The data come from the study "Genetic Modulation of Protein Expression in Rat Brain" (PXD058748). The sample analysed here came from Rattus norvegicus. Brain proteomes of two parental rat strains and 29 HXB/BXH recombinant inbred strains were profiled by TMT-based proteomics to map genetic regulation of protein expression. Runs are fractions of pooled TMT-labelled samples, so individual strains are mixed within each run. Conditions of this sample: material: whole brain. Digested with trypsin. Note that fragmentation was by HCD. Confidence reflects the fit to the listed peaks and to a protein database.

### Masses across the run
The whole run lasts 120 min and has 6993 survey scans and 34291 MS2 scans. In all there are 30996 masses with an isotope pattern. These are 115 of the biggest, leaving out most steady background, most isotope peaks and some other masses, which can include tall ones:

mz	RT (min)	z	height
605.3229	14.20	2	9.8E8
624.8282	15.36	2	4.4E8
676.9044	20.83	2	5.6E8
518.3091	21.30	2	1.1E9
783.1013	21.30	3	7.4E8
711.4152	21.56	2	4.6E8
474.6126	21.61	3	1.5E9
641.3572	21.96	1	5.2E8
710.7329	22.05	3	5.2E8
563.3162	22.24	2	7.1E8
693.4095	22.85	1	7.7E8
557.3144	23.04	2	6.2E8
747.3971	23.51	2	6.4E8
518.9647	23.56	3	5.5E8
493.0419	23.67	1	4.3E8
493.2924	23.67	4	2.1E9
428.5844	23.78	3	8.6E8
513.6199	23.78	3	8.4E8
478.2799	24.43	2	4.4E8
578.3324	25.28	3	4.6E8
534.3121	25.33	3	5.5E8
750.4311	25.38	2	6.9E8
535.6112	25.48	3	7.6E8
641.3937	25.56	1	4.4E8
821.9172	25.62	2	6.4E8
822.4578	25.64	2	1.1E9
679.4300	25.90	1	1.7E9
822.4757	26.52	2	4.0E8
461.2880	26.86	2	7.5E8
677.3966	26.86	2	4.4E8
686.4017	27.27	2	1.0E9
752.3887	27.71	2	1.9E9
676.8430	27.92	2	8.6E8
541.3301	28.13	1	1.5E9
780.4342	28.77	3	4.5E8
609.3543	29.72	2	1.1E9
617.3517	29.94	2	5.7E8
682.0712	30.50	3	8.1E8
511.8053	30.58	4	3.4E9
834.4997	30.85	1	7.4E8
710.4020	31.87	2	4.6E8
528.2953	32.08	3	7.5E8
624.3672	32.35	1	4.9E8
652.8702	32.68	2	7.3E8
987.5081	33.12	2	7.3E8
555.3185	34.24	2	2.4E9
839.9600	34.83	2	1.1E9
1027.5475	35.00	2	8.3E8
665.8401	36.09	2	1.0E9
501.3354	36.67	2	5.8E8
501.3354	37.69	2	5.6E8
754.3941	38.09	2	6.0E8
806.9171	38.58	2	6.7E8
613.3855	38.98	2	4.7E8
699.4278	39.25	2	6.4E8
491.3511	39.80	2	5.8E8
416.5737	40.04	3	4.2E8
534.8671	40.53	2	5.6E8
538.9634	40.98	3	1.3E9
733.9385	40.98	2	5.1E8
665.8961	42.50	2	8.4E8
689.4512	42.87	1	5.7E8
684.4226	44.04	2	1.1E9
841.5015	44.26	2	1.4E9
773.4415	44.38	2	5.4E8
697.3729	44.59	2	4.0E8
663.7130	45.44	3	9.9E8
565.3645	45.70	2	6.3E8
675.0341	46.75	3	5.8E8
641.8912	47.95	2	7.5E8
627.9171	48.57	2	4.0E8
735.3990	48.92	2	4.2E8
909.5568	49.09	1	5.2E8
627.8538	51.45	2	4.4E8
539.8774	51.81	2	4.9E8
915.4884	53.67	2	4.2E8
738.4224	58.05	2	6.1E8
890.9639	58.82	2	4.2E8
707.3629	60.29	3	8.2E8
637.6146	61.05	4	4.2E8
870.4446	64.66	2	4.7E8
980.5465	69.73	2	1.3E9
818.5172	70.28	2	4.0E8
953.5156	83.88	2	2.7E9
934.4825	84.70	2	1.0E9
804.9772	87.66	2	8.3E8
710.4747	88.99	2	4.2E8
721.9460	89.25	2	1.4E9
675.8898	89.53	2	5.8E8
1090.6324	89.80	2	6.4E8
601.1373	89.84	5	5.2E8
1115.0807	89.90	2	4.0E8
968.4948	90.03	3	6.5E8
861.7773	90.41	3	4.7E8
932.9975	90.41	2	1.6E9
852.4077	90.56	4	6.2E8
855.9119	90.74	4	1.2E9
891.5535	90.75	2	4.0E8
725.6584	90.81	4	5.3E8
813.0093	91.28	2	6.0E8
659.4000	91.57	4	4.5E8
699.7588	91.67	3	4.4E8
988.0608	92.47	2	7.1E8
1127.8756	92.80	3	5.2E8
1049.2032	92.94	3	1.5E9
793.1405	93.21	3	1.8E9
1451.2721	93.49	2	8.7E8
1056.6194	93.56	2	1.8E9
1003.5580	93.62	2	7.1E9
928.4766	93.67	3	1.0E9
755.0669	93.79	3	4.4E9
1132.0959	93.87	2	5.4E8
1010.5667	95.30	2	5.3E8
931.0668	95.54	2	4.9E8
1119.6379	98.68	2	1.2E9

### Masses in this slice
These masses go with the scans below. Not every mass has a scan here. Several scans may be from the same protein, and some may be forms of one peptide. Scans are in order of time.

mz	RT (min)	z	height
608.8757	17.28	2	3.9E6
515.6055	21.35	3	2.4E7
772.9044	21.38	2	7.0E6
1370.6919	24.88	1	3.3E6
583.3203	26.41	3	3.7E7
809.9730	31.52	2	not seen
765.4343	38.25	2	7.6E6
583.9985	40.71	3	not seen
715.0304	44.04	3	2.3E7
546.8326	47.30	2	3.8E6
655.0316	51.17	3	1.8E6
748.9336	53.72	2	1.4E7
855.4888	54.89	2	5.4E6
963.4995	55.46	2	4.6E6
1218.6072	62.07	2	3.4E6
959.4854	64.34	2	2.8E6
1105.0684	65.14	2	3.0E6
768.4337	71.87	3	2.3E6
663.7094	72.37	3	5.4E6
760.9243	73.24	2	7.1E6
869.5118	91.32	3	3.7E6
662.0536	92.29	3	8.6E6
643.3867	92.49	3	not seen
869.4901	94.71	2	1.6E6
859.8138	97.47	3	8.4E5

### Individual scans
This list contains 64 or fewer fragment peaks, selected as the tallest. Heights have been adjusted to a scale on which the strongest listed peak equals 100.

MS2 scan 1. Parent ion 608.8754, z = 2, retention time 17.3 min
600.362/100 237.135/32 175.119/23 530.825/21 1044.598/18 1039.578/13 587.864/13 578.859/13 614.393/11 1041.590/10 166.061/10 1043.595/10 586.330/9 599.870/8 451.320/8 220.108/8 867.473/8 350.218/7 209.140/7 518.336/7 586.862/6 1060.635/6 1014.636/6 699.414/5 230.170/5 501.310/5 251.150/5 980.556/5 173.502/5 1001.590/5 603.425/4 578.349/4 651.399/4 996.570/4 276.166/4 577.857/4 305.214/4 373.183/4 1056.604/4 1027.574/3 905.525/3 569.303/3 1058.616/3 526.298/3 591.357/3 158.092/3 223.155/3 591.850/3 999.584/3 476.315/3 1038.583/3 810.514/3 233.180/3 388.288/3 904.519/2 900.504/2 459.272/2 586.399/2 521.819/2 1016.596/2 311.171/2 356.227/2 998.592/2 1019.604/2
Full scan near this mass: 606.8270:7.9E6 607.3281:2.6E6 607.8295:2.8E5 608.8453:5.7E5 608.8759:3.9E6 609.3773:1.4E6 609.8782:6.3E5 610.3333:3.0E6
Annotated peaks:
- y1 +R, 175.119
- y2 +T, 276.166
- y5 +PVN, 586.330
- y6 +I, 699.414
- b2 +[TMTpro]-GR, 518.336
- b7++, 521.819
- y1-NH3, 158.092
- y3-NH3, 373.183
- y5-NH3, 569.303
- b2-NH3, 501.310
- b3-NH3, 614.393
- b4-NH3++, 356.227
- b5-NH3, 810.514
- a3, 603.425
- parent-H2O++, 599.870
- parent-NH3++, 600.362
- PVN internal, 311.171
- tag ion, 305.214
Possible identities:
#1 [TMTpro]-GRIPVNTR (highly likely, 90%)

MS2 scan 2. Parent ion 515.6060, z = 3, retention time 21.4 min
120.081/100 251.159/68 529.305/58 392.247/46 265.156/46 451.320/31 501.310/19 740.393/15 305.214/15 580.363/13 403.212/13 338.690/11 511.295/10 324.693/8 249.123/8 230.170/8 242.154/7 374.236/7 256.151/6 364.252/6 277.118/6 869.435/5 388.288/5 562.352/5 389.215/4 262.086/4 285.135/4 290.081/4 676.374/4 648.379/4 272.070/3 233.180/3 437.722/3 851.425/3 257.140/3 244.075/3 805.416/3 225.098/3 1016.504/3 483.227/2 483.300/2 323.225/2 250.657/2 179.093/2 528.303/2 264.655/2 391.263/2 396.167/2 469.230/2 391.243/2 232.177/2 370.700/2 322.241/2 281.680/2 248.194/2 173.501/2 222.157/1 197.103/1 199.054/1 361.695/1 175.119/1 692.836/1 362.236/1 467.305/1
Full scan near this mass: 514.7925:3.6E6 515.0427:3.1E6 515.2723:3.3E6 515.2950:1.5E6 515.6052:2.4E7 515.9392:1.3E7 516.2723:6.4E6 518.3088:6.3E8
Annotated peaks:
- y1 +K[TMTpro], 451.320
- y2 +E, 580.363
- y3 +C[Carbamidomethyl], 740.393
- y3++, 370.700
- y4 +E, 869.435
- y5 +F, 1016.504
- b1 +[TMTpro]-S, 392.247
- b2 +H, 529.305
- b2++, 265.156
- b3 +F, 676.374
- b3++, 338.690
- b4 +E, 805.416
- b4++, 403.212
- b5++ +C[Carbamidomethyl], 483.227
- y2-H2O, 562.352
- y2-H2O++, 281.680
- y3-H2O++, 361.695
- y4-H2O, 851.425
- b2-H2O, 511.295
- b2-H2O++, 256.151
- a1, 364.252
- a2, 501.310
- a3, 648.379
- FE-CO internal, 249.123
- HF-CO internal, 257.140
- EC[Carbamidomethyl]-CO internal, 262.086
- EC[Carbamidomethyl]-H2O internal, 272.070
- FE internal, 277.118
- HF internal, 285.135
- EC[Carbamidomethyl] internal, 290.081
- imm F, 120.081
- tag ion, 305.214
Possible identities:
#1 [TMTpro]-SHFEC[Carbamidomethyl]EK[TMTpro] (almost certain, 99%)

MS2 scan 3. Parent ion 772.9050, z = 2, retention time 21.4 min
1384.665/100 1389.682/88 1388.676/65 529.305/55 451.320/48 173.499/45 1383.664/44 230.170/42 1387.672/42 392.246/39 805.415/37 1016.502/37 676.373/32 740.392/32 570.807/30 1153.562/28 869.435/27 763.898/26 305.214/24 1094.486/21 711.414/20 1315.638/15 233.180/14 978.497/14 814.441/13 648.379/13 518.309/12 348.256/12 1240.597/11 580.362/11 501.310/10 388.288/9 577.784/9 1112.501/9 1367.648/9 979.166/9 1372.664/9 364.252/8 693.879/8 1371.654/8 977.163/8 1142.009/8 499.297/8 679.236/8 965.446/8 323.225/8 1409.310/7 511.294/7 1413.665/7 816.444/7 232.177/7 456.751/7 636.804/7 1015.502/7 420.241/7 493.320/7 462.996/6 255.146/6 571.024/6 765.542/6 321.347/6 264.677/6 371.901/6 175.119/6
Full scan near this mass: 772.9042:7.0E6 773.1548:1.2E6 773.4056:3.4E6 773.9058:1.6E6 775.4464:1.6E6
Same neutral mass as scan 2, in a different charge state and at about the same time. The peaks in common include scan 2's b2, b3, b4, y1, y2, y3, y4 and y5.
Annotated peaks:
- y1 +K[TMTpro], 451.320
- y2 +E, 580.362
- y3 +C[Carbamidomethyl], 740.392
- y4 +E, 869.435
- y5 +F, 1016.502
- y6 +H, 1153.562
- b1 +[TMTpro]-S, 392.246
- b2 +H, 529.305
- b3 +F, 676.373
- b4 +E, 805.415
- b5 +C[Carbamidomethyl], 965.446
- b6 +E, 1094.486
- b2-H2O, 511.294
- a1, 364.252
- a2, 501.310
- a3, 648.379
- parent-H2O++, 763.898
- tag ion, 305.214
Possible identities:
#1 [TMTpro]-SHFEC[Carbamidomethyl]EK[TMTpro] (almost certain, 99%)

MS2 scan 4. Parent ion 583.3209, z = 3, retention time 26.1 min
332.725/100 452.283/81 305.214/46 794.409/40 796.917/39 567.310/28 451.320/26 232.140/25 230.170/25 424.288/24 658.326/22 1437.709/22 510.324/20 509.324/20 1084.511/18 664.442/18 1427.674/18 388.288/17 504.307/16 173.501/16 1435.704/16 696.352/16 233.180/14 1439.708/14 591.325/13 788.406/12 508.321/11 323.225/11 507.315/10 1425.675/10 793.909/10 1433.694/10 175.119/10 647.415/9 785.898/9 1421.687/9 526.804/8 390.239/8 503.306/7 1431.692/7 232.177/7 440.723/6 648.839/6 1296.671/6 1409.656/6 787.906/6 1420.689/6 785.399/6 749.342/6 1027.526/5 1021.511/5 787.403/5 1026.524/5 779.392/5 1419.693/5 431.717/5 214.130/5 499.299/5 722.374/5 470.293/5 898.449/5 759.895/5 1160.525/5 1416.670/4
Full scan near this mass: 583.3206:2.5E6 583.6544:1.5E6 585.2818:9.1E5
Annotated peaks:
- y1 +K[TMTpro], 451.320
- y3 +GR, 664.442
- y3++, 332.725
- y4++ +D, 390.239
- y7++ +TTA, 526.804
- y8++ +E, 591.325
- y9 +D, 1296.671
- y9++, 648.839
- b1 +[TMTpro]-F, 452.283
- b2 +D, 567.310
- b3 +E, 696.352
- b5 +TT, 898.449
- b7 +AD, 1084.511
- y3-NH3, 647.415
- b4-H2O, 779.392
- a1, 424.288
- tag ion, 305.214
Possible identities:
#1 [TMTpro]-FDETTADGRK[TMTpro] (almost certain, 99%)

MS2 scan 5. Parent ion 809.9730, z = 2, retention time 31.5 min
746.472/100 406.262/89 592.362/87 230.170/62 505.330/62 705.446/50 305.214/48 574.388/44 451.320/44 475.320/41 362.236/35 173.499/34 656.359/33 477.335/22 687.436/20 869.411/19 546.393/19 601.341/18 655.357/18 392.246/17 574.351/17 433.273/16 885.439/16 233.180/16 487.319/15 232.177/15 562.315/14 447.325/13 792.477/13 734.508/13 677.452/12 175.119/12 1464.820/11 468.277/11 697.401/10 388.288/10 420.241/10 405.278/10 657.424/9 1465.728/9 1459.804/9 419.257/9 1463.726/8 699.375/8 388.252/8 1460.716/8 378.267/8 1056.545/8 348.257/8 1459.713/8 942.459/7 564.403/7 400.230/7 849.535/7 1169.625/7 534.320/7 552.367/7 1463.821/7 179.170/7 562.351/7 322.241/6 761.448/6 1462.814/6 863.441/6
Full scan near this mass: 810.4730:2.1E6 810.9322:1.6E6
Annotated peaks:
- y1 +K[TMTpro], 451.320
- y2 +L, 564.403
- y4 +GL, 734.508
- y5 +D, 849.535
- b1 +[TMTpro]-Q, 433.273
- b2 +E, 562.315
- b3 +H, 699.375
- b5 +AD, 885.439
- b6 +G, 942.459
- y2-H2O, 546.393
- a1, 405.278
- a2, 534.320
- tag ion, 305.214
Possible identities:
#1 [TMTpro]-QEHADGLLK[TMTpro] (highly likely, 90%)

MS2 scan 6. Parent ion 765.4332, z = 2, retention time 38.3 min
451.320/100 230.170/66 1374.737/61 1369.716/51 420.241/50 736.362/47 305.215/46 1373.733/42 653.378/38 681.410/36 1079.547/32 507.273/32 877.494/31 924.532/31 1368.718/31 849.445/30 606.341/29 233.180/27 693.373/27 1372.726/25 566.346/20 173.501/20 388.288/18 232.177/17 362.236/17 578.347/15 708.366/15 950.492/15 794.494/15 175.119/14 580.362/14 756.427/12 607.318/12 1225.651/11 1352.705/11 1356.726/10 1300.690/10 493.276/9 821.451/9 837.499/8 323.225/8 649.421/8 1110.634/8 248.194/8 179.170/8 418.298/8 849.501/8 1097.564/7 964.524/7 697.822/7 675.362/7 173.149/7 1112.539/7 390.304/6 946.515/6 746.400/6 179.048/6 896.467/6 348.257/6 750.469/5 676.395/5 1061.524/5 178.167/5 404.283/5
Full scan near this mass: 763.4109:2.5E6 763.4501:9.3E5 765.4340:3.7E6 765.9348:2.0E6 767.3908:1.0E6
Annotated peaks:
- y1 +K[TMTpro], 451.320
- y2 +D, 566.346
- y3 +S, 653.378
- y5 +AL, 837.499
- y6 +S, 924.532
- y8 +SV, 1110.634
- b1 +[TMTpro]-D, 420.241
- b2 +S, 507.273
- b3 +V, 606.341
- b4 +S, 693.373
- b6 +AL, 877.494
- b7 +S, 964.524
- b8 +D, 1079.547
- b4-H2O, 675.362
- b5-H2O, 746.400
- b7-H2O, 946.515
- a3, 578.347
- a6, 849.501
- parent-H2O++, 756.427
- tag ion, 305.215
Possible identities:
#1 [TMTpro]-DSVSALSDK[TMTpro] (almost certain, 99%)

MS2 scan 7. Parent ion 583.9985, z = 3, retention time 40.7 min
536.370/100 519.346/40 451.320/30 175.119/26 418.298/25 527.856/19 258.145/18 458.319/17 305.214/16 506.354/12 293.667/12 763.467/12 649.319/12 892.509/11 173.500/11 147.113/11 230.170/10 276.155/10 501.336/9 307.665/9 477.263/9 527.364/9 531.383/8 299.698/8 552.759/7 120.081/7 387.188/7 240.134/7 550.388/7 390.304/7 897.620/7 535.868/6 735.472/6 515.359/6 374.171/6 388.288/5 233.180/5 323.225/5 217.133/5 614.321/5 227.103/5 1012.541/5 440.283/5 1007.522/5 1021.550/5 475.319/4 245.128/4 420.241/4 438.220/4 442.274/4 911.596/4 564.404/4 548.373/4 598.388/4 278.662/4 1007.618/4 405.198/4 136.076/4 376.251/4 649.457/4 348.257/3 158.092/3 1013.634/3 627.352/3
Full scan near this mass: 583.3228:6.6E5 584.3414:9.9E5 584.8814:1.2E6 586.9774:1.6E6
Annotated peaks:
- y1 +K[TMTpro], 451.320
- y2 +V, 550.388
- y3 +V, 649.457
- b1 +[TMTpro]-D, 420.241
- b2 +G, 477.263
- b3 +H, 614.321
- b3++, 307.665
- b5++ +FN, 438.220
- imm F, 120.081
- tag ion, 305.214
Possible identities:
#1 [TMTpro]-DGHFNPEVVK[TMTpro] (highly likely, 90%)

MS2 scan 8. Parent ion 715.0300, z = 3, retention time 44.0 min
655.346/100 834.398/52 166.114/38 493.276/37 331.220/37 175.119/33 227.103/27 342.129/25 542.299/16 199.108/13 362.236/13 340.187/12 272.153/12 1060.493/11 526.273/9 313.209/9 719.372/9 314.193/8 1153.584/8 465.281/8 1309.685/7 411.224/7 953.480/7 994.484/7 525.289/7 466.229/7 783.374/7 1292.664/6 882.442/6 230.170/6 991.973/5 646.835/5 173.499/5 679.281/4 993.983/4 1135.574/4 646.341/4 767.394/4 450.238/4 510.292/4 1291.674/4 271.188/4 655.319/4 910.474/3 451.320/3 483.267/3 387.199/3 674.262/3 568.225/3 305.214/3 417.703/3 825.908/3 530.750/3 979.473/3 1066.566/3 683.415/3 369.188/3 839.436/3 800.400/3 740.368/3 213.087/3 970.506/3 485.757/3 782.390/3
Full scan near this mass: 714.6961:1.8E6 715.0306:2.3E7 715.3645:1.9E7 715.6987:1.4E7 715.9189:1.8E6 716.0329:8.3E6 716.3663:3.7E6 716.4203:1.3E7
Annotated peaks:
- y1 +R, 175.119
- y2 +R, 331.220
- y2++, 166.114
- y4++ +PD, 272.153
- y6 +QE, 800.400
- y7++ +V, 450.238
- y8 +A, 970.506
- y8++, 485.757
- y9++ +L, 542.299
- y11 +PE, 1309.685
- y11++, 655.346
- y14++ +PED, 825.908
- b1 +[TMTpro]-G, 362.236
- b2 +M, 493.276
- b4 +PE, 719.372
- b5 +D, 834.398
- b7 +PE, 1060.493
- y2-H2O, 313.209
- y2-NH3, 314.193
- y4-H2O, 525.289
- y4-NH3, 526.273
- y5-NH3, 655.319
- y6-H2O, 782.390
- y6-NH3, 783.374
- y7-NH3, 882.442
- y8-NH3, 953.480
- y9-NH3, 1066.566
- y11-H2O, 1291.674
- y11-NH3, 1292.664
- y11-H2O++, 646.341
- y11-NH3++, 646.835
- a2, 465.281
- PE-CO internal, 199.108
- DP internal, 213.087
- PE internal, 227.103
- PEL internal, 340.187
- PED internal, 342.129
- PDR internal, 369.188
- PELA internal, 411.224
- PELAV internal, 510.292
- PEDPE internal, 568.225
- tag ion, 305.214
Possible identities:
#1 [TMTpro]-GMPEDPELAVQEPDRR (almost certain, 99%)

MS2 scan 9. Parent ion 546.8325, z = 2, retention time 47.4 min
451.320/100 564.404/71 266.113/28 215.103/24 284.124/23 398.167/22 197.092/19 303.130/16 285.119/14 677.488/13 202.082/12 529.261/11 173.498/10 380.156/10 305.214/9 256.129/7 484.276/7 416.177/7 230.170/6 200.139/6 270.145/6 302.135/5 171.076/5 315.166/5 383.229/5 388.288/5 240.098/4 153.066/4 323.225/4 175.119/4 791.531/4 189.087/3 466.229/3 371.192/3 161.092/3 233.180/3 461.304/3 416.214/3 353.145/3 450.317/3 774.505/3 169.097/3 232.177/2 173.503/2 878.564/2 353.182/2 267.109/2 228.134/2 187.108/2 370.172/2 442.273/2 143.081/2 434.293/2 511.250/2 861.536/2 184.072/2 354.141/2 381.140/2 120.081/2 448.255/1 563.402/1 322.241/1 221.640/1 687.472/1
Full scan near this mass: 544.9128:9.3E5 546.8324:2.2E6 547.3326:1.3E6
Annotated peaks:
- y1 +K[TMTpro], 451.320
- y2 +L, 564.404
- y3 +L, 677.488
- y4 +N, 791.531
- y5 +S, 878.564
- b2 +[Acetyl]-AT, 215.103
- b3 +S, 302.135
- b4 +N, 416.177
- b5 +L, 529.261
- y1-NH3, 434.293
- y4-NH3, 774.505
- y5-NH3, 861.536
- b2-H2O, 197.092
- b3-H2O, 284.124
- b4-H2O, 398.167
- b5-H2O, 511.250
- a2, 187.108
- TS-CO internal, 161.092
- TS-H2O internal, 171.076
- SN-H2O internal, 184.072
- TS internal, 189.087
- NL-CO internal, 200.139
- SN internal, 202.082
- NL internal, 228.134
- TSN-H2O internal, 285.119
- TSN internal, 303.130
- SNL internal, 315.166
- TSNL internal, 416.214
- tag ion, 305.214
Possible identities:
#1 [Acetyl]-ATSNLLK[TMTpro] (more likely than not, 80%)
#2 another sequence or form (less likely, 20%)

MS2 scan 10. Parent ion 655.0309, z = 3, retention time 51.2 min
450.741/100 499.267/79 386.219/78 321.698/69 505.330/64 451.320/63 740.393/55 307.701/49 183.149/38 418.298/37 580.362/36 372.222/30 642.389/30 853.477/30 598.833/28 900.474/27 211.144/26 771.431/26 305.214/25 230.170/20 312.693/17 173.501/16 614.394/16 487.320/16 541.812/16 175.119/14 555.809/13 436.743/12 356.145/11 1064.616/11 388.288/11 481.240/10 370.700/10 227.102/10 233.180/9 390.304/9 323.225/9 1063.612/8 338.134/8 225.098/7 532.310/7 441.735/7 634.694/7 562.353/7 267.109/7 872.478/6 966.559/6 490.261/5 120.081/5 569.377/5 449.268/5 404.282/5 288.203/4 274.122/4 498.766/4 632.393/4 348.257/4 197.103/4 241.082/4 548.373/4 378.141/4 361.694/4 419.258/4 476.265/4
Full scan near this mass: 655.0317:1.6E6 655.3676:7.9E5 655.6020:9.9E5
Annotated peaks:
- y1 +K[TMTpro], 451.320
- y2 +E, 580.362
- y3 +C[Carbamidomethyl], 740.393
- y3++, 370.700
- y4 +L, 853.477
- y5 +L, 966.559
- y6 +P, 1063.612
- y6++, 532.310
- b1 +[TMTpro]-L, 418.298
- b2 +S, 505.330
- b3 +H, 642.389
- b3++, 321.698
- b4 +E, 771.431
- b4++, 386.219
- b5 +E, 900.474
- b5++, 450.741
- b6++ +P, 499.267
- b7++ +L, 555.809
- y2-H2O, 562.353
- y3-H2O++, 361.694
- b2-H2O, 487.320
- b3-H2O++, 312.693
- b5-H2O++, 441.735
- b6-H2O++, 490.261
- a1, 390.304
- a3, 614.394
- a5, 872.478
- PL-CO internal, 183.149
- SH-CO internal, 197.103
- PL internal, 211.144
- SH internal, 225.098
- EP internal, 227.102
- HE internal, 267.109
- LC[Carbamidomethyl] internal, 274.122
- EEP-H2O internal, 338.134
- EEP internal, 356.145
- tag ion, 305.214
- y6 isotope, 1064.616
Possible identities:
#1 [TMTpro]-LSHEEPLLC[Carbamidomethyl]EK[TMTpro] (almost certain, 99%)

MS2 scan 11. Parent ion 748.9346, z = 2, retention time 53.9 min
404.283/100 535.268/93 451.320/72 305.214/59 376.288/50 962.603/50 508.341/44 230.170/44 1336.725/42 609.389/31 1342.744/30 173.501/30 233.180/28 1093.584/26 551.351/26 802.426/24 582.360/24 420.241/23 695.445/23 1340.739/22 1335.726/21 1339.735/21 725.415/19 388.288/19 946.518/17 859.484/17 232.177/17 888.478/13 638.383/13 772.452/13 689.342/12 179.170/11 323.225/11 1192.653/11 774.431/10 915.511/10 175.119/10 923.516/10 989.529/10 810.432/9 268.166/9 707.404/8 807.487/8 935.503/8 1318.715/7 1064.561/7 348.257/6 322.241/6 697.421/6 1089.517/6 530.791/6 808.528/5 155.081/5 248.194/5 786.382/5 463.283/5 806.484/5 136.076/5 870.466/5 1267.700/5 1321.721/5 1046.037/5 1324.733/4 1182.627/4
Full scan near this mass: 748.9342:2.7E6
Annotated peaks:
- y1 +K[TMTpro], 451.320
- y2 +M, 582.360
- y3 +I, 695.445
- y4 +I, 808.528
- y6 +PG, 962.603
- b1 +[TMTpro]-D, 420.241
- b2 +D, 535.268
- b4 +PG, 689.342
- b5 +I, 802.426
- b6 +I, 915.511
- a5, 774.431
- PGI internal, 268.166
- tag ion, 305.214
Possible identities:
#1 [TMTpro]-DDPGIIMK[TMTpro] (almost certain, 99%)

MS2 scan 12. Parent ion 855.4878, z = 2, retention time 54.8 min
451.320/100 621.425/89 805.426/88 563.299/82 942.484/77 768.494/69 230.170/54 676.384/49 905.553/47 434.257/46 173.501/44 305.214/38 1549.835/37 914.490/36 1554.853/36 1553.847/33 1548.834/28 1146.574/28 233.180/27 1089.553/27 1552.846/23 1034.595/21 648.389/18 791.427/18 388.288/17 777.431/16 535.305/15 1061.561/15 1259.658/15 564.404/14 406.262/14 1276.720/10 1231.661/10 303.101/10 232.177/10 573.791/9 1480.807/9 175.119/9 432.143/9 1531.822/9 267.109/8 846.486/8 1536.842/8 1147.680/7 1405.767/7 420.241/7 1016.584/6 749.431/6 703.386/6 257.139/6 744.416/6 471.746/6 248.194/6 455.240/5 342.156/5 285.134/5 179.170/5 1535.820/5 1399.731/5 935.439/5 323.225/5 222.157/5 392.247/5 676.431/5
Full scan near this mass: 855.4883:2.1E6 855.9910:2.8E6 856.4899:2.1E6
Annotated peaks:
- y1 +K[TMTpro], 451.320
- y2 +I, 564.404
- y3 +G, 621.425
- y4 +F, 768.494
- y5 +H, 905.553
- y6 +E, 1034.595
- y7 +I, 1147.680
- y8 +E, 1276.720
- b1 +[TMTpro]-E, 434.257
- b2 +E, 563.299
- b3 +I, 676.384
- b4 +E, 805.426
- b5 +H, 942.484
- b5++, 471.746
- b6 +F, 1089.553
- b7 +G, 1146.574
- b7++, 573.791
- b8 +I, 1259.658
- y6-H2O, 1016.584
- a1, 406.262
- a2, 535.305
- a3, 648.389
- a4, 777.431
- a5, 914.490
- a6, 1061.561
- a8, 1231.661
- parent-H2O++, 846.486
- HF-CO internal, 257.139
- EH internal, 267.109
- HF internal, 285.134
- HFG internal, 342.156
- HFGI internal, 455.240
- tag ion, 305.214
Possible identities:
#1 [TMTpro]-EEIEHFGIK[TMTpro] (almost certain, 99%)

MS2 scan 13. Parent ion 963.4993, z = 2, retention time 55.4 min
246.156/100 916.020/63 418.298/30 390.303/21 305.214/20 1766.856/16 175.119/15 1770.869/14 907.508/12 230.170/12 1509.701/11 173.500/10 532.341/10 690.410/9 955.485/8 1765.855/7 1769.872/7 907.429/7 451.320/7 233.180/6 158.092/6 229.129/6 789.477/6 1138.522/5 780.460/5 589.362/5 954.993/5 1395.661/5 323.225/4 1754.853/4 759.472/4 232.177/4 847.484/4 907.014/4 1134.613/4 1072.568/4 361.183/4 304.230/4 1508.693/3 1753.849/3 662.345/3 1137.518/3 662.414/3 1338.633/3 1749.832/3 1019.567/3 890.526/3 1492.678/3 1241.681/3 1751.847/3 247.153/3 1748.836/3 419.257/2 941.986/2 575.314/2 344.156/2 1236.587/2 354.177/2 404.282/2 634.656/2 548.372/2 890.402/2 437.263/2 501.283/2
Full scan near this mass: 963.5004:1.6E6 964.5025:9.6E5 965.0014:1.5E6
Annotated peaks:
- y1 +R, 175.119
- y2 +A, 246.156
- y3 +D, 361.183
- y5 +LT, 575.314
- y6 +S, 662.345
- y8 +NM, 907.429
- y10 +TE, 1137.518
- y11 +V, 1236.587
- y14 +NGT, 1508.693
- b1 +[TMTpro]-I, 418.298
- b2 +N, 532.341
- b3 +G, 589.362
- b4 +T, 690.410
- b5 +V, 789.477
- b6 +T, 890.526
- b7 +E, 1019.567
- y1-NH3, 158.092
- y2-NH3, 229.129
- y3-NH3, 344.156
- y8-NH3, 890.402
- a1, 390.303
- a4, 662.414
- parent-NH3++, 954.993
- tag ion, 305.214
Possible identities:
#1 [TMTpro]-INGTVTENMSLTDAR (almost certain, 99%)

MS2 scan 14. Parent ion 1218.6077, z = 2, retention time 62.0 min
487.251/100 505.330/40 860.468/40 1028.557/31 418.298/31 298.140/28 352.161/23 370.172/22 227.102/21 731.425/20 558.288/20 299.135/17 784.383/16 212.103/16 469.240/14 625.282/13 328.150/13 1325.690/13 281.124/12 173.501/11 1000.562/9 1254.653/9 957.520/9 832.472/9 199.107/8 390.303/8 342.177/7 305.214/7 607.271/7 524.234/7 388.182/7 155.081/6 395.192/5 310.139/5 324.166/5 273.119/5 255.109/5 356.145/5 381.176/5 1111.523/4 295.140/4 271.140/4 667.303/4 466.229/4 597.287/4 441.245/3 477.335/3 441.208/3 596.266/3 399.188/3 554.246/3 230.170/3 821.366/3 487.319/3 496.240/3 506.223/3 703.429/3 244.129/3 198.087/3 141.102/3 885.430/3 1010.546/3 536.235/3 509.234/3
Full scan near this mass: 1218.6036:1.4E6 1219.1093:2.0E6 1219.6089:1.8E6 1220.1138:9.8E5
Annotated peaks:
- y6, 487.251
- y7 +A, 558.288
- y9 +PE, 784.383
- y10 +T, 885.430
- y12 +PE, 1111.523
- b1 +[TMTpro]-L, 418.298
- b2 +S, 505.330
- b4 +PE, 731.425
- b5 +E, 860.468
- b6 +P, 957.520
- b7 +A, 1028.557
- b9 +PE, 1254.653
- b10 +A, 1325.690
- y6-H2O, 469.240
- b2-H2O, 487.319
- b7-H2O, 1010.546
- a1, 390.303
- a2, 477.335
- a4, 703.429
- a5, 832.472
- a7, 1000.562
- PG internal, 155.081
- TP internal, 199.107
- PGG internal, 212.103
- PE internal, 227.102
- GGSA internal, 273.119
- EPA internal, 298.140
- PGGS internal, 299.135
- PET-H2O internal, 310.139
- PET internal, 328.150
- PEE internal, 356.145
- PGGSA internal, 370.172
- EPAP internal, 395.192
- APET internal, 399.188
- PAPEA internal, 466.229
- PEAPGG internal, 509.234
- PEEPA internal, 524.234
- PETPE internal, 554.246
- PEAPET internal, 625.282
- tag ion, 305.214
Possible identities:
#1 [TMTpro]-LSPEEPAPEAPETPEAPGGSAV (almost certain, 99%)

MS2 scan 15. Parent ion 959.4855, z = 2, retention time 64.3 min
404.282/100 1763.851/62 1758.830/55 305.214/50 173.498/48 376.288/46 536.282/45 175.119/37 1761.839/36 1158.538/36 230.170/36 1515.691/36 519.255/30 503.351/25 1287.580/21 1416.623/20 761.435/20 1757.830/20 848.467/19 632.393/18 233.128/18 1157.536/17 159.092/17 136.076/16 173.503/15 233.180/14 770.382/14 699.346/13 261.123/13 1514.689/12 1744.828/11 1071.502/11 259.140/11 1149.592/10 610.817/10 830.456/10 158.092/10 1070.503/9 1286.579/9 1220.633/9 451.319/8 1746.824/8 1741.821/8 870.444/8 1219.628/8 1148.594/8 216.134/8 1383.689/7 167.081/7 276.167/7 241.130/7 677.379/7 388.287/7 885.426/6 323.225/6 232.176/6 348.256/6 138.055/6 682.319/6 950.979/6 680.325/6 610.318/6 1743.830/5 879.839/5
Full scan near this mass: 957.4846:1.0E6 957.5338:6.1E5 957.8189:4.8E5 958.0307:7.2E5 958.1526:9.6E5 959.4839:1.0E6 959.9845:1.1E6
Annotated peaks:
- y1 +R, 175.119
- y2 +T, 276.167
- y4 +PY, 536.282
- y5 +Y, 699.346
- y6 +A, 770.382
- y8 +WN, 1070.503
- y9 +S, 1157.536
- y10 +E, 1286.579
- y12 +VE, 1514.689
- b1 +[TMTpro]-V, 404.282
- b2 +V, 503.351
- b3 +E, 632.393
- b4 +E, 761.435
- b5 +S, 848.467
- b7 +WN, 1148.594
- b8 +A, 1219.628
- y1-NH3, 158.092
- y2-NH3, 259.140
- y4-NH3, 519.255
- y5-NH3, 682.319
- b5-H2O, 830.456
- a1, 376.288
- parent-NH3++, 950.979
- YP-CO internal, 233.128
- YP internal, 261.123
- imm Y, 136.076
- imm W, 159.092
- tag ion, 305.214
- y8 isotope, 1071.502
- b7 isotope, 1149.592
- b8 isotope, 1220.633
Possible identities:
#1 [TMTpro]-VVEESWNAYPYTR (almost certain, 99%)

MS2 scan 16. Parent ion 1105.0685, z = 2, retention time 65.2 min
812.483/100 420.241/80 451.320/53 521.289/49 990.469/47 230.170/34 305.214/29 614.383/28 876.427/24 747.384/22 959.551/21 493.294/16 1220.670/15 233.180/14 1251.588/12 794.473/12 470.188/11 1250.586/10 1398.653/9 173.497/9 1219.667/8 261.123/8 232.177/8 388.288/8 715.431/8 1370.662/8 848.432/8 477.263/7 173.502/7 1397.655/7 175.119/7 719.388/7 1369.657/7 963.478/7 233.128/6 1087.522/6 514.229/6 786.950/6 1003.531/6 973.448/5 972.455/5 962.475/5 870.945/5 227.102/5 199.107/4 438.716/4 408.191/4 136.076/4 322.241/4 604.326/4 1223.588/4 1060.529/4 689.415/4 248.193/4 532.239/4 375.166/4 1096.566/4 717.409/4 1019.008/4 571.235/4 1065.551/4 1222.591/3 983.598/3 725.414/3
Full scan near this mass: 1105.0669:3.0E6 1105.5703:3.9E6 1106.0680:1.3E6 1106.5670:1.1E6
Annotated peaks:
- y1 +K[TMTpro], 451.320
- y2 +Y, 614.383
- y3 +T, 715.431
- y4 +P, 812.483
- y5 +F, 959.551
- y7 +PY, 1219.667
- b1 +[TMTpro]-D, 420.241
- b2 +T, 521.289
- b4 +PE, 747.384
- b5 +E, 876.427
- b6 +N, 990.469
- b7 +P, 1087.522
- b8 +Y, 1250.586
- b9 +F, 1397.655
- y4-H2O, 794.473
- b6-H2O, 972.455
- b6-NH3, 973.448
- a2, 493.294
- a4, 719.388
- a5, 848.432
- a6, 962.475
- a8, 1222.591
- a9, 1369.657
- TP internal, 199.107
- PE internal, 227.102
- PY-CO internal, 233.128
- PY internal, 261.123
- NPY internal, 375.166
- PYF internal, 408.191
- PEEN internal, 470.188
- imm Y, 136.076
- tag ion, 305.214
- a8 isotope, 1223.588
- b8 isotope, 1251.588
- a9 isotope, 1370.662
- b9 isotope, 1398.653
Possible identities:
#1 [TMTpro]-DTPEENPYFPTYK[TMTpro] (almost certain, 99%)

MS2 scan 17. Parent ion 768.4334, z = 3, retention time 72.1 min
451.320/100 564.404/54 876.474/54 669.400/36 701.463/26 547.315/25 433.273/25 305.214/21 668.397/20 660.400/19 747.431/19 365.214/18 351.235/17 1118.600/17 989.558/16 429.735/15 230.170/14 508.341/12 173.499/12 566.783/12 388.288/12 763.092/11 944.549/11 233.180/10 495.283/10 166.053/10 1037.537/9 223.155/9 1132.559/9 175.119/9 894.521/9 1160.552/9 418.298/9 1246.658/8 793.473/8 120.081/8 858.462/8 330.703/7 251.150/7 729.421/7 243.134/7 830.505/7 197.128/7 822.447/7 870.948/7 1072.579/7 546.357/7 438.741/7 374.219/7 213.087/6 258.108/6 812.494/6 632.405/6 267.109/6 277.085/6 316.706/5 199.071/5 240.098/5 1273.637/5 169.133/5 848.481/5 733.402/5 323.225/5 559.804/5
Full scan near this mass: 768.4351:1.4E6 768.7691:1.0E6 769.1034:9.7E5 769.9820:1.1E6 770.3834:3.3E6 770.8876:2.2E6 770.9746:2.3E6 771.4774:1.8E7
Annotated peaks:
- y1 +K[TMTpro], 451.320
- y2 +L, 564.404
- y3 +H, 701.463
- y3++, 351.235
- y4 +E, 830.505
- y5 +N, 944.549
- y11++, 822.447
- b1 +[TMTpro]-Q, 433.273
- b2 +N, 547.315
- b3 +L, 660.400
- b4 +S, 747.431
- b5 +E, 876.474
- b6 +I, 989.558
- b7 +E, 1118.600
- b8 +Q, 1246.658
- y4-H2O, 812.494
- b4-H2O, 729.421
- b5-H2O, 858.462
- a3, 632.405
- a5, 848.481
- HL-CO internal, 223.155
- EQ-H2O internal, 240.098
- EI internal, 243.134
- HL internal, 251.150
- EQ internal, 258.108
- EH internal, 267.109
- tag ion, 305.214
Possible identities:
#1 [TMTpro]-QNLSEIEQLNEHLK[TMTpro] (almost certain, 99%)

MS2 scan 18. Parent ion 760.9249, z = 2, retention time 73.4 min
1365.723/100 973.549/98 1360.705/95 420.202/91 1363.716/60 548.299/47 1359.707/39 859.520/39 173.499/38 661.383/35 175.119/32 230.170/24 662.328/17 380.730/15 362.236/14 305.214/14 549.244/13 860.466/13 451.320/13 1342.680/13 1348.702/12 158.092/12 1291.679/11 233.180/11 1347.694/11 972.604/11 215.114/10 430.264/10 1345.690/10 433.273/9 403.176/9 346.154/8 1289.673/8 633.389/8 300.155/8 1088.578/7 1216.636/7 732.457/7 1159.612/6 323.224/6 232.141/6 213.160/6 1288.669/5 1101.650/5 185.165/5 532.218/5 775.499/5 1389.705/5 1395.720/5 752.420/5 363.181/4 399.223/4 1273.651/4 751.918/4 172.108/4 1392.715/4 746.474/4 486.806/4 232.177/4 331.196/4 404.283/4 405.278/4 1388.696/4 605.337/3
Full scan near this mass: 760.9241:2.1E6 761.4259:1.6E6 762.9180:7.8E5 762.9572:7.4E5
Annotated peaks:
- y1 +R, 175.119
- y2 +G, 232.141
- y3 +M, 363.181
- y4 +G, 420.202
- y5 +E, 549.244
- y6 +I, 662.328
- y8 +VV, 860.466
- y9 +L, 973.549
- y10 +D, 1088.578
- y11 +A, 1159.612
- b1 +[TMTpro]-G, 362.236
- b2 +A, 433.273
- b3 +D, 548.299
- b4 +L, 661.383
- b6 +VV, 859.520
- b7 +I, 972.604
- b8 +E, 1101.650
- y1-NH3, 158.092
- y2-NH3, 215.114
- y3-NH3, 346.154
- y4-NH3, 403.176
- y5-NH3, 532.218
- a2, 405.278
- a4, 633.389
- parent-H2O++, 751.918
- LV-CO internal, 185.165
- LV internal, 213.160
- ADL internal, 300.155
- ADLV internal, 399.223
- tag ion, 305.214
- parent-H2O++ isotope, 752.420
Possible identities:
#1 [TMTpro]-GADLVVIEGMGR (almost certain, 99%)

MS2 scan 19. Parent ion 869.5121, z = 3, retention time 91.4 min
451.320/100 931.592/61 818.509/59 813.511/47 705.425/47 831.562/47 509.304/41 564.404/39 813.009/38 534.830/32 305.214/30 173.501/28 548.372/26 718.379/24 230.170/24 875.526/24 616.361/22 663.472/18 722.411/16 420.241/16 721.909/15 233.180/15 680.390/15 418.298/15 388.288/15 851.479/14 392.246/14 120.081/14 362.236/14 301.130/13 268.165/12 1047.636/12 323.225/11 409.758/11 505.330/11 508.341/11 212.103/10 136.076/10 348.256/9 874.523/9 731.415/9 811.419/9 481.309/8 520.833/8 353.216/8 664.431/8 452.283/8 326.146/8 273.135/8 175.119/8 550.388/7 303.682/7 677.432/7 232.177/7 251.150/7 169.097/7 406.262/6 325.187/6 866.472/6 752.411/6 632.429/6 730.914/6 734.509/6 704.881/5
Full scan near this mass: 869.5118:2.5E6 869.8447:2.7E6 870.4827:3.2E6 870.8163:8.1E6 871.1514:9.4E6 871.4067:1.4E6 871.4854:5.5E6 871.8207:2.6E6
Annotated peaks:
- y1 +K[TMTpro], 451.320
- y2 +I, 564.404
- y3 +V, 663.472
- y4 +A, 734.509
- y5 +P, 831.562
- y7 +SE, 1047.636
- b1 +[TMTpro]-G, 362.236
- b2 +F, 509.304
- b4 +PV, 705.425
- b5 +L, 818.509
- b6 +L, 931.592
- b7++ +H, 534.830
- b8++ +Y, 616.361
- b9++ +Q, 680.390
- b10++ +T, 730.914
- b10-H2O++, 721.909
- a2, 481.309
- a4, 677.432
- PA internal, 169.097
- LH internal, 251.150
- PAV internal, 268.165
- HY-CO internal, 273.135
- HY internal, 301.130
- imm F, 120.081
- imm Y, 136.076
- tag ion, 305.214
- b10-H2O++ isotope, 722.411
- b10++ isotope, 731.415
Possible identities:
#1 [TMTpro]-GFPVLLHYQTVSEPAVIK[TMTpro] (almost certain, 99%)

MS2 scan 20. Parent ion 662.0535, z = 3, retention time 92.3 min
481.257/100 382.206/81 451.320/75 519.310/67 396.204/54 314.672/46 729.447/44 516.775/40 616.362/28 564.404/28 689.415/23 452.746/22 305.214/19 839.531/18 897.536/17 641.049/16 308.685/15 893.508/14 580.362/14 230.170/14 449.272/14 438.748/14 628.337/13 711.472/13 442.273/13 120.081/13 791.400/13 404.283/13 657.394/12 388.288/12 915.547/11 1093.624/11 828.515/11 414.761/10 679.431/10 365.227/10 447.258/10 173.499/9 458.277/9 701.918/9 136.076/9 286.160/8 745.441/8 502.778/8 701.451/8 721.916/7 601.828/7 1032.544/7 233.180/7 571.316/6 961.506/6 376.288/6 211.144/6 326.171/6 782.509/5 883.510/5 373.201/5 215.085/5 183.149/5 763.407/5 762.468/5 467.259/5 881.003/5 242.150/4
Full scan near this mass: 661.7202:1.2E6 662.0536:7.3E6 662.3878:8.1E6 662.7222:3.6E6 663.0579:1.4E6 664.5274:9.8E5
Annotated peaks:
- y1 +K[TMTpro], 451.320
- y2 +L, 564.404
- y3 +F, 711.472
- y4 +A, 782.509
- y5 +G, 839.531
- b1 +[TMTpro]-H, 442.273
- b2 +E, 571.316
- b2++, 286.160
- b3 +G, 628.337
- b3++, 314.672
- b4 +Y, 791.400
- b4++, 396.204
- b5++ +L, 452.746
- b6 +G, 961.506
- b6++, 481.257
- b7 +A, 1032.544
- b7++, 516.775
- b9++ +IG, 601.828
- a4, 763.407
- LGA internal, 242.150
- imm F, 120.081
- imm Y, 136.076
- tag ion, 305.214
Possible identities:
#1 [TMTpro]-HEGYLGAIGAFLK[TMTpro] (almost certain, 99%)

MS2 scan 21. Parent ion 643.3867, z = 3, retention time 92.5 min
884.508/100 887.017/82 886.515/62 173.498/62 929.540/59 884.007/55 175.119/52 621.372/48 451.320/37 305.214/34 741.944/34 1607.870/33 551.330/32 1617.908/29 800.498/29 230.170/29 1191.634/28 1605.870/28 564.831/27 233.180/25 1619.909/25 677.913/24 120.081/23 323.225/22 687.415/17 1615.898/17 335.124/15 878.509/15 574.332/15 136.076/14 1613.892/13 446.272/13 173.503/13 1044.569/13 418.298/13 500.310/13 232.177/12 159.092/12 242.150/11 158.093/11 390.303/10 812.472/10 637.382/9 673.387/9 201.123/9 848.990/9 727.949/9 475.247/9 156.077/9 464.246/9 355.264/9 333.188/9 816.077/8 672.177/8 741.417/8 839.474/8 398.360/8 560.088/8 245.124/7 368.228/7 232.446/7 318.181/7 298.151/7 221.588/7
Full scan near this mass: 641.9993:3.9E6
Annotated peaks:
- y1 +R, 175.119
- y3 +AS, 333.188
- y4 +L, 446.272
- y5 +Q, 574.332
- y6 +L, 687.415
- y7 +L, 800.498
- y8 +E, 929.540
- y9 +D, 1044.569
- y10 +F, 1191.634
- b3++ +[TMTpro]-K[TMTpro]FD, 500.310
- b4++ +E, 564.831
- b5++ +L, 621.372
- b6++ +L, 677.913
- b7++ +Q, 741.944
- y1-NH3, 158.093
- y2-NH3, 245.124
- parent-H2O+++, 637.382
- imm F, 120.081
- tag ion, 305.214
Possible identities:
#1 [TMTpro]-K[TMTpro]FDELLQLASR (almost certain, 99%)

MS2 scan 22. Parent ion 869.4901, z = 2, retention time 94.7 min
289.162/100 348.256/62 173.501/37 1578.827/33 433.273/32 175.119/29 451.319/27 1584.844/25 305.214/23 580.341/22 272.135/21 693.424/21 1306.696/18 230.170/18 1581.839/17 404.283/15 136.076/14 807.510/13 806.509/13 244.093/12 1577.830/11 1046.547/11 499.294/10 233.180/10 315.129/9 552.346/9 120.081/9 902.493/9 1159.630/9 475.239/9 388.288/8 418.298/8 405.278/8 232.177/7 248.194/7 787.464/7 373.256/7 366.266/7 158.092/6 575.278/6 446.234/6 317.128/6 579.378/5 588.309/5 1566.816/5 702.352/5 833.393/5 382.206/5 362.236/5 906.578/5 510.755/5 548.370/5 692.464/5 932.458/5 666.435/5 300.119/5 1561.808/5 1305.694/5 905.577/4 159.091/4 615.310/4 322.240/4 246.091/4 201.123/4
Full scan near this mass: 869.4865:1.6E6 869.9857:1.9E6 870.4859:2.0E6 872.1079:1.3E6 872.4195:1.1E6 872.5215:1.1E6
Annotated peaks:
- y1 +R, 175.119
- y2 +N, 289.162
- y5 +ALD, 588.309
- y6 +N, 702.352
- y7 +M, 833.393
- y8 +V, 932.458
- y11 +FIL, 1305.694
- b1 +[TMTpro]-Q, 433.273
- b2 +F, 580.341
- b3 +I, 693.424
- b4 +L, 806.509
- b5 +V, 905.577
- y1-NH3, 158.092
- y2-NH3, 272.135
- a1, 405.278
- a2, 552.346
- MNA internal, 317.128
- imm F, 120.081
- tag ion, 305.214
- b4 isotope, 807.510
- b5 isotope, 906.578
Possible identities:
#1 [TMTpro]-QFILVMNALDNR (highly likely, 90%)

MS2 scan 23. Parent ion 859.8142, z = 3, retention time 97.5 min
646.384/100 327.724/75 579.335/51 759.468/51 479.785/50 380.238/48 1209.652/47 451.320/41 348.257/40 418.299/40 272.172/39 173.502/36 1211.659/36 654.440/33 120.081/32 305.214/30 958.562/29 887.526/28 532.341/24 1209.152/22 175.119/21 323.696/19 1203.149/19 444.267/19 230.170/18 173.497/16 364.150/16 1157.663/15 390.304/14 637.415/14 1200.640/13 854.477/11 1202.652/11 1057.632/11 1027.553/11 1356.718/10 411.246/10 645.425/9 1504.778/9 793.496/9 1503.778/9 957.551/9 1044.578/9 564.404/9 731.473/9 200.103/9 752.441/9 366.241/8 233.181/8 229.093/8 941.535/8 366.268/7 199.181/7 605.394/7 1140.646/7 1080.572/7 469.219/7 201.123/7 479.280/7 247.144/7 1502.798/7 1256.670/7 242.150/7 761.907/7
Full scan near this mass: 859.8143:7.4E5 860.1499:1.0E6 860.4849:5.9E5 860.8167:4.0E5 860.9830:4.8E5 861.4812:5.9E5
Annotated peaks:
- y1 +R, 175.119
- y2 +P, 272.172
- y5 +LIR, 654.440
- y5++, 327.724
- y8 +STD, 957.551
- y8++, 479.280
- y9 +S, 1044.578
- y10 +L, 1157.663
- y10++, 579.335
- y19++, 1080.572
- b1 +[TMTpro]-L, 418.299
- b2 +N, 532.341
- b3 +N, 646.384
- b4 +L, 759.468
- b5 +Q, 887.526
- b6 +A, 958.562
- b7 +V, 1057.632
- y3-NH3, 411.246
- y5-NH3, 637.415
- y6-NH3, 752.441
- y9-NH3, 1027.553
- y10-NH3, 1140.646
- y12-NH3, 1356.718
- y13-H2O, 1502.798
- y13-NH3, 1503.778
- b6-NH3, 941.535
- a1, 390.304
- a4, 731.473
- QA internal, 200.103
- LS internal, 201.123
- NN internal, 229.093
- LQ internal, 242.150
- VF internal, 247.144
- FTD internal, 364.150
- imm F, 120.081
- tag ion, 305.214
- y13-NH3 isotope, 1504.778
Possible identities:
#1 [TMTpro]-LNNLQAVFTDLSSTDLIRPR (almost certain, 99%)

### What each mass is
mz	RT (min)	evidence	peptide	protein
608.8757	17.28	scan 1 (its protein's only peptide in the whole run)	[TMTpro]-GRIPVNTR	Dld (rests on one peptide)
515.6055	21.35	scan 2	[TMTpro]-SHFEC[Carbamidomethyl]EK[TMTpro]	Tjp2
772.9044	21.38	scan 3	[TMTpro]-SHFEC[Carbamidomethyl]EK[TMTpro]	Tjp2
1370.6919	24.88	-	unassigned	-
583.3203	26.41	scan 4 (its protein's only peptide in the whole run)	[TMTpro]-FDETTADGRK[TMTpro]	Fabp5 (rests on one peptide)
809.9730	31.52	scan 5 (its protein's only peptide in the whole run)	[TMTpro]-QEHADGLLK[TMTpro]	Ddx46 (rests on one peptide)
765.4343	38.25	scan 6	[TMTpro]-DSVSALSDK[TMTpro]	Mospd2
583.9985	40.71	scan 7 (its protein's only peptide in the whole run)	[TMTpro]-DGHFNPEVVK[TMTpro]	Nfrkb (rests on one peptide)
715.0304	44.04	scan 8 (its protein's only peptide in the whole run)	[TMTpro]-GMPEDPELAVQEPDRR	Slc25a44 (rests on one peptide)
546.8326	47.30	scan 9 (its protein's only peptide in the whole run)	[Acetyl]-ATSNLLK[TMTpro] (uncertain)	Cul5, if the peptide is right (rests on one peptide)
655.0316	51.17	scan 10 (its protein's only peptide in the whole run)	[TMTpro]-LSHEEPLLC[Carbamidomethyl]EK[TMTpro]	Csmd3 (rests on one peptide)
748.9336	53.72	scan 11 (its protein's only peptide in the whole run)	[TMTpro]-DDPGIIMK[TMTpro]	Fgfr1op2 (rests on one peptide)
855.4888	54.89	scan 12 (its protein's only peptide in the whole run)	[TMTpro]-EEIEHFGIK[TMTpro]	Septin4 (rests on one peptide)
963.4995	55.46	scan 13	[TMTpro]-INGTVTENMSLTDAR	Tjp2
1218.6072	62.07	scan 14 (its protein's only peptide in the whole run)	[TMTpro]-LSPEEPAPEAPETPEAPGGSAV	Tsc22d3 (rests on one peptide)
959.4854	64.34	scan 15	[TMTpro]-VVEESWNAYPYTR	Pitpnm2
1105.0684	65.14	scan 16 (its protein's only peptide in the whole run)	[TMTpro]-DTPEENPYFPTYK[TMTpro]	Sorbs1 (rests on one peptide)
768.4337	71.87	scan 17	[TMTpro]-QNLSEIEQLNEHLK[TMTpro]	Trip11
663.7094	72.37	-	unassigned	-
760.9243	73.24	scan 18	[TMTpro]-GADLVVIEGMGR	Pank4
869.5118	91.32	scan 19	[TMTpro]-GFPVLLHYQTVSEPAVIK[TMTpro]	Hbs1l
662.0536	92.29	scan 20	[TMTpro]-HEGYLGAIGAFLK[TMTpro]	Pank4
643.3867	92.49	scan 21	[TMTpro]-K[TMTpro]FDELLQLASR	Pank4
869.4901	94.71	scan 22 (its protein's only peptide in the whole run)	[TMTpro]-QFILVMNALDNR	Uba2 (rests on one peptide)
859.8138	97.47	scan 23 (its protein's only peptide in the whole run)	[TMTpro]-LNNLQAVFTDLSSTDLIRPR	Dock5 (rests on one peptide)

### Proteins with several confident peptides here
- Scans 2, 3 and 13: 2 peptides of Tight junction protein 2 (Tjp2, A0ABK0LFN1). These scans cover residues 401-415 and 659-665 of its 1234 residues.
- Scans 18, 20 and 21: 3 peptides of 4'-phosphopantetheine phosphatase (Pank4, Q923S8). These scans cover residues 234-244, 355-367 and 717-728 of its 773 residues.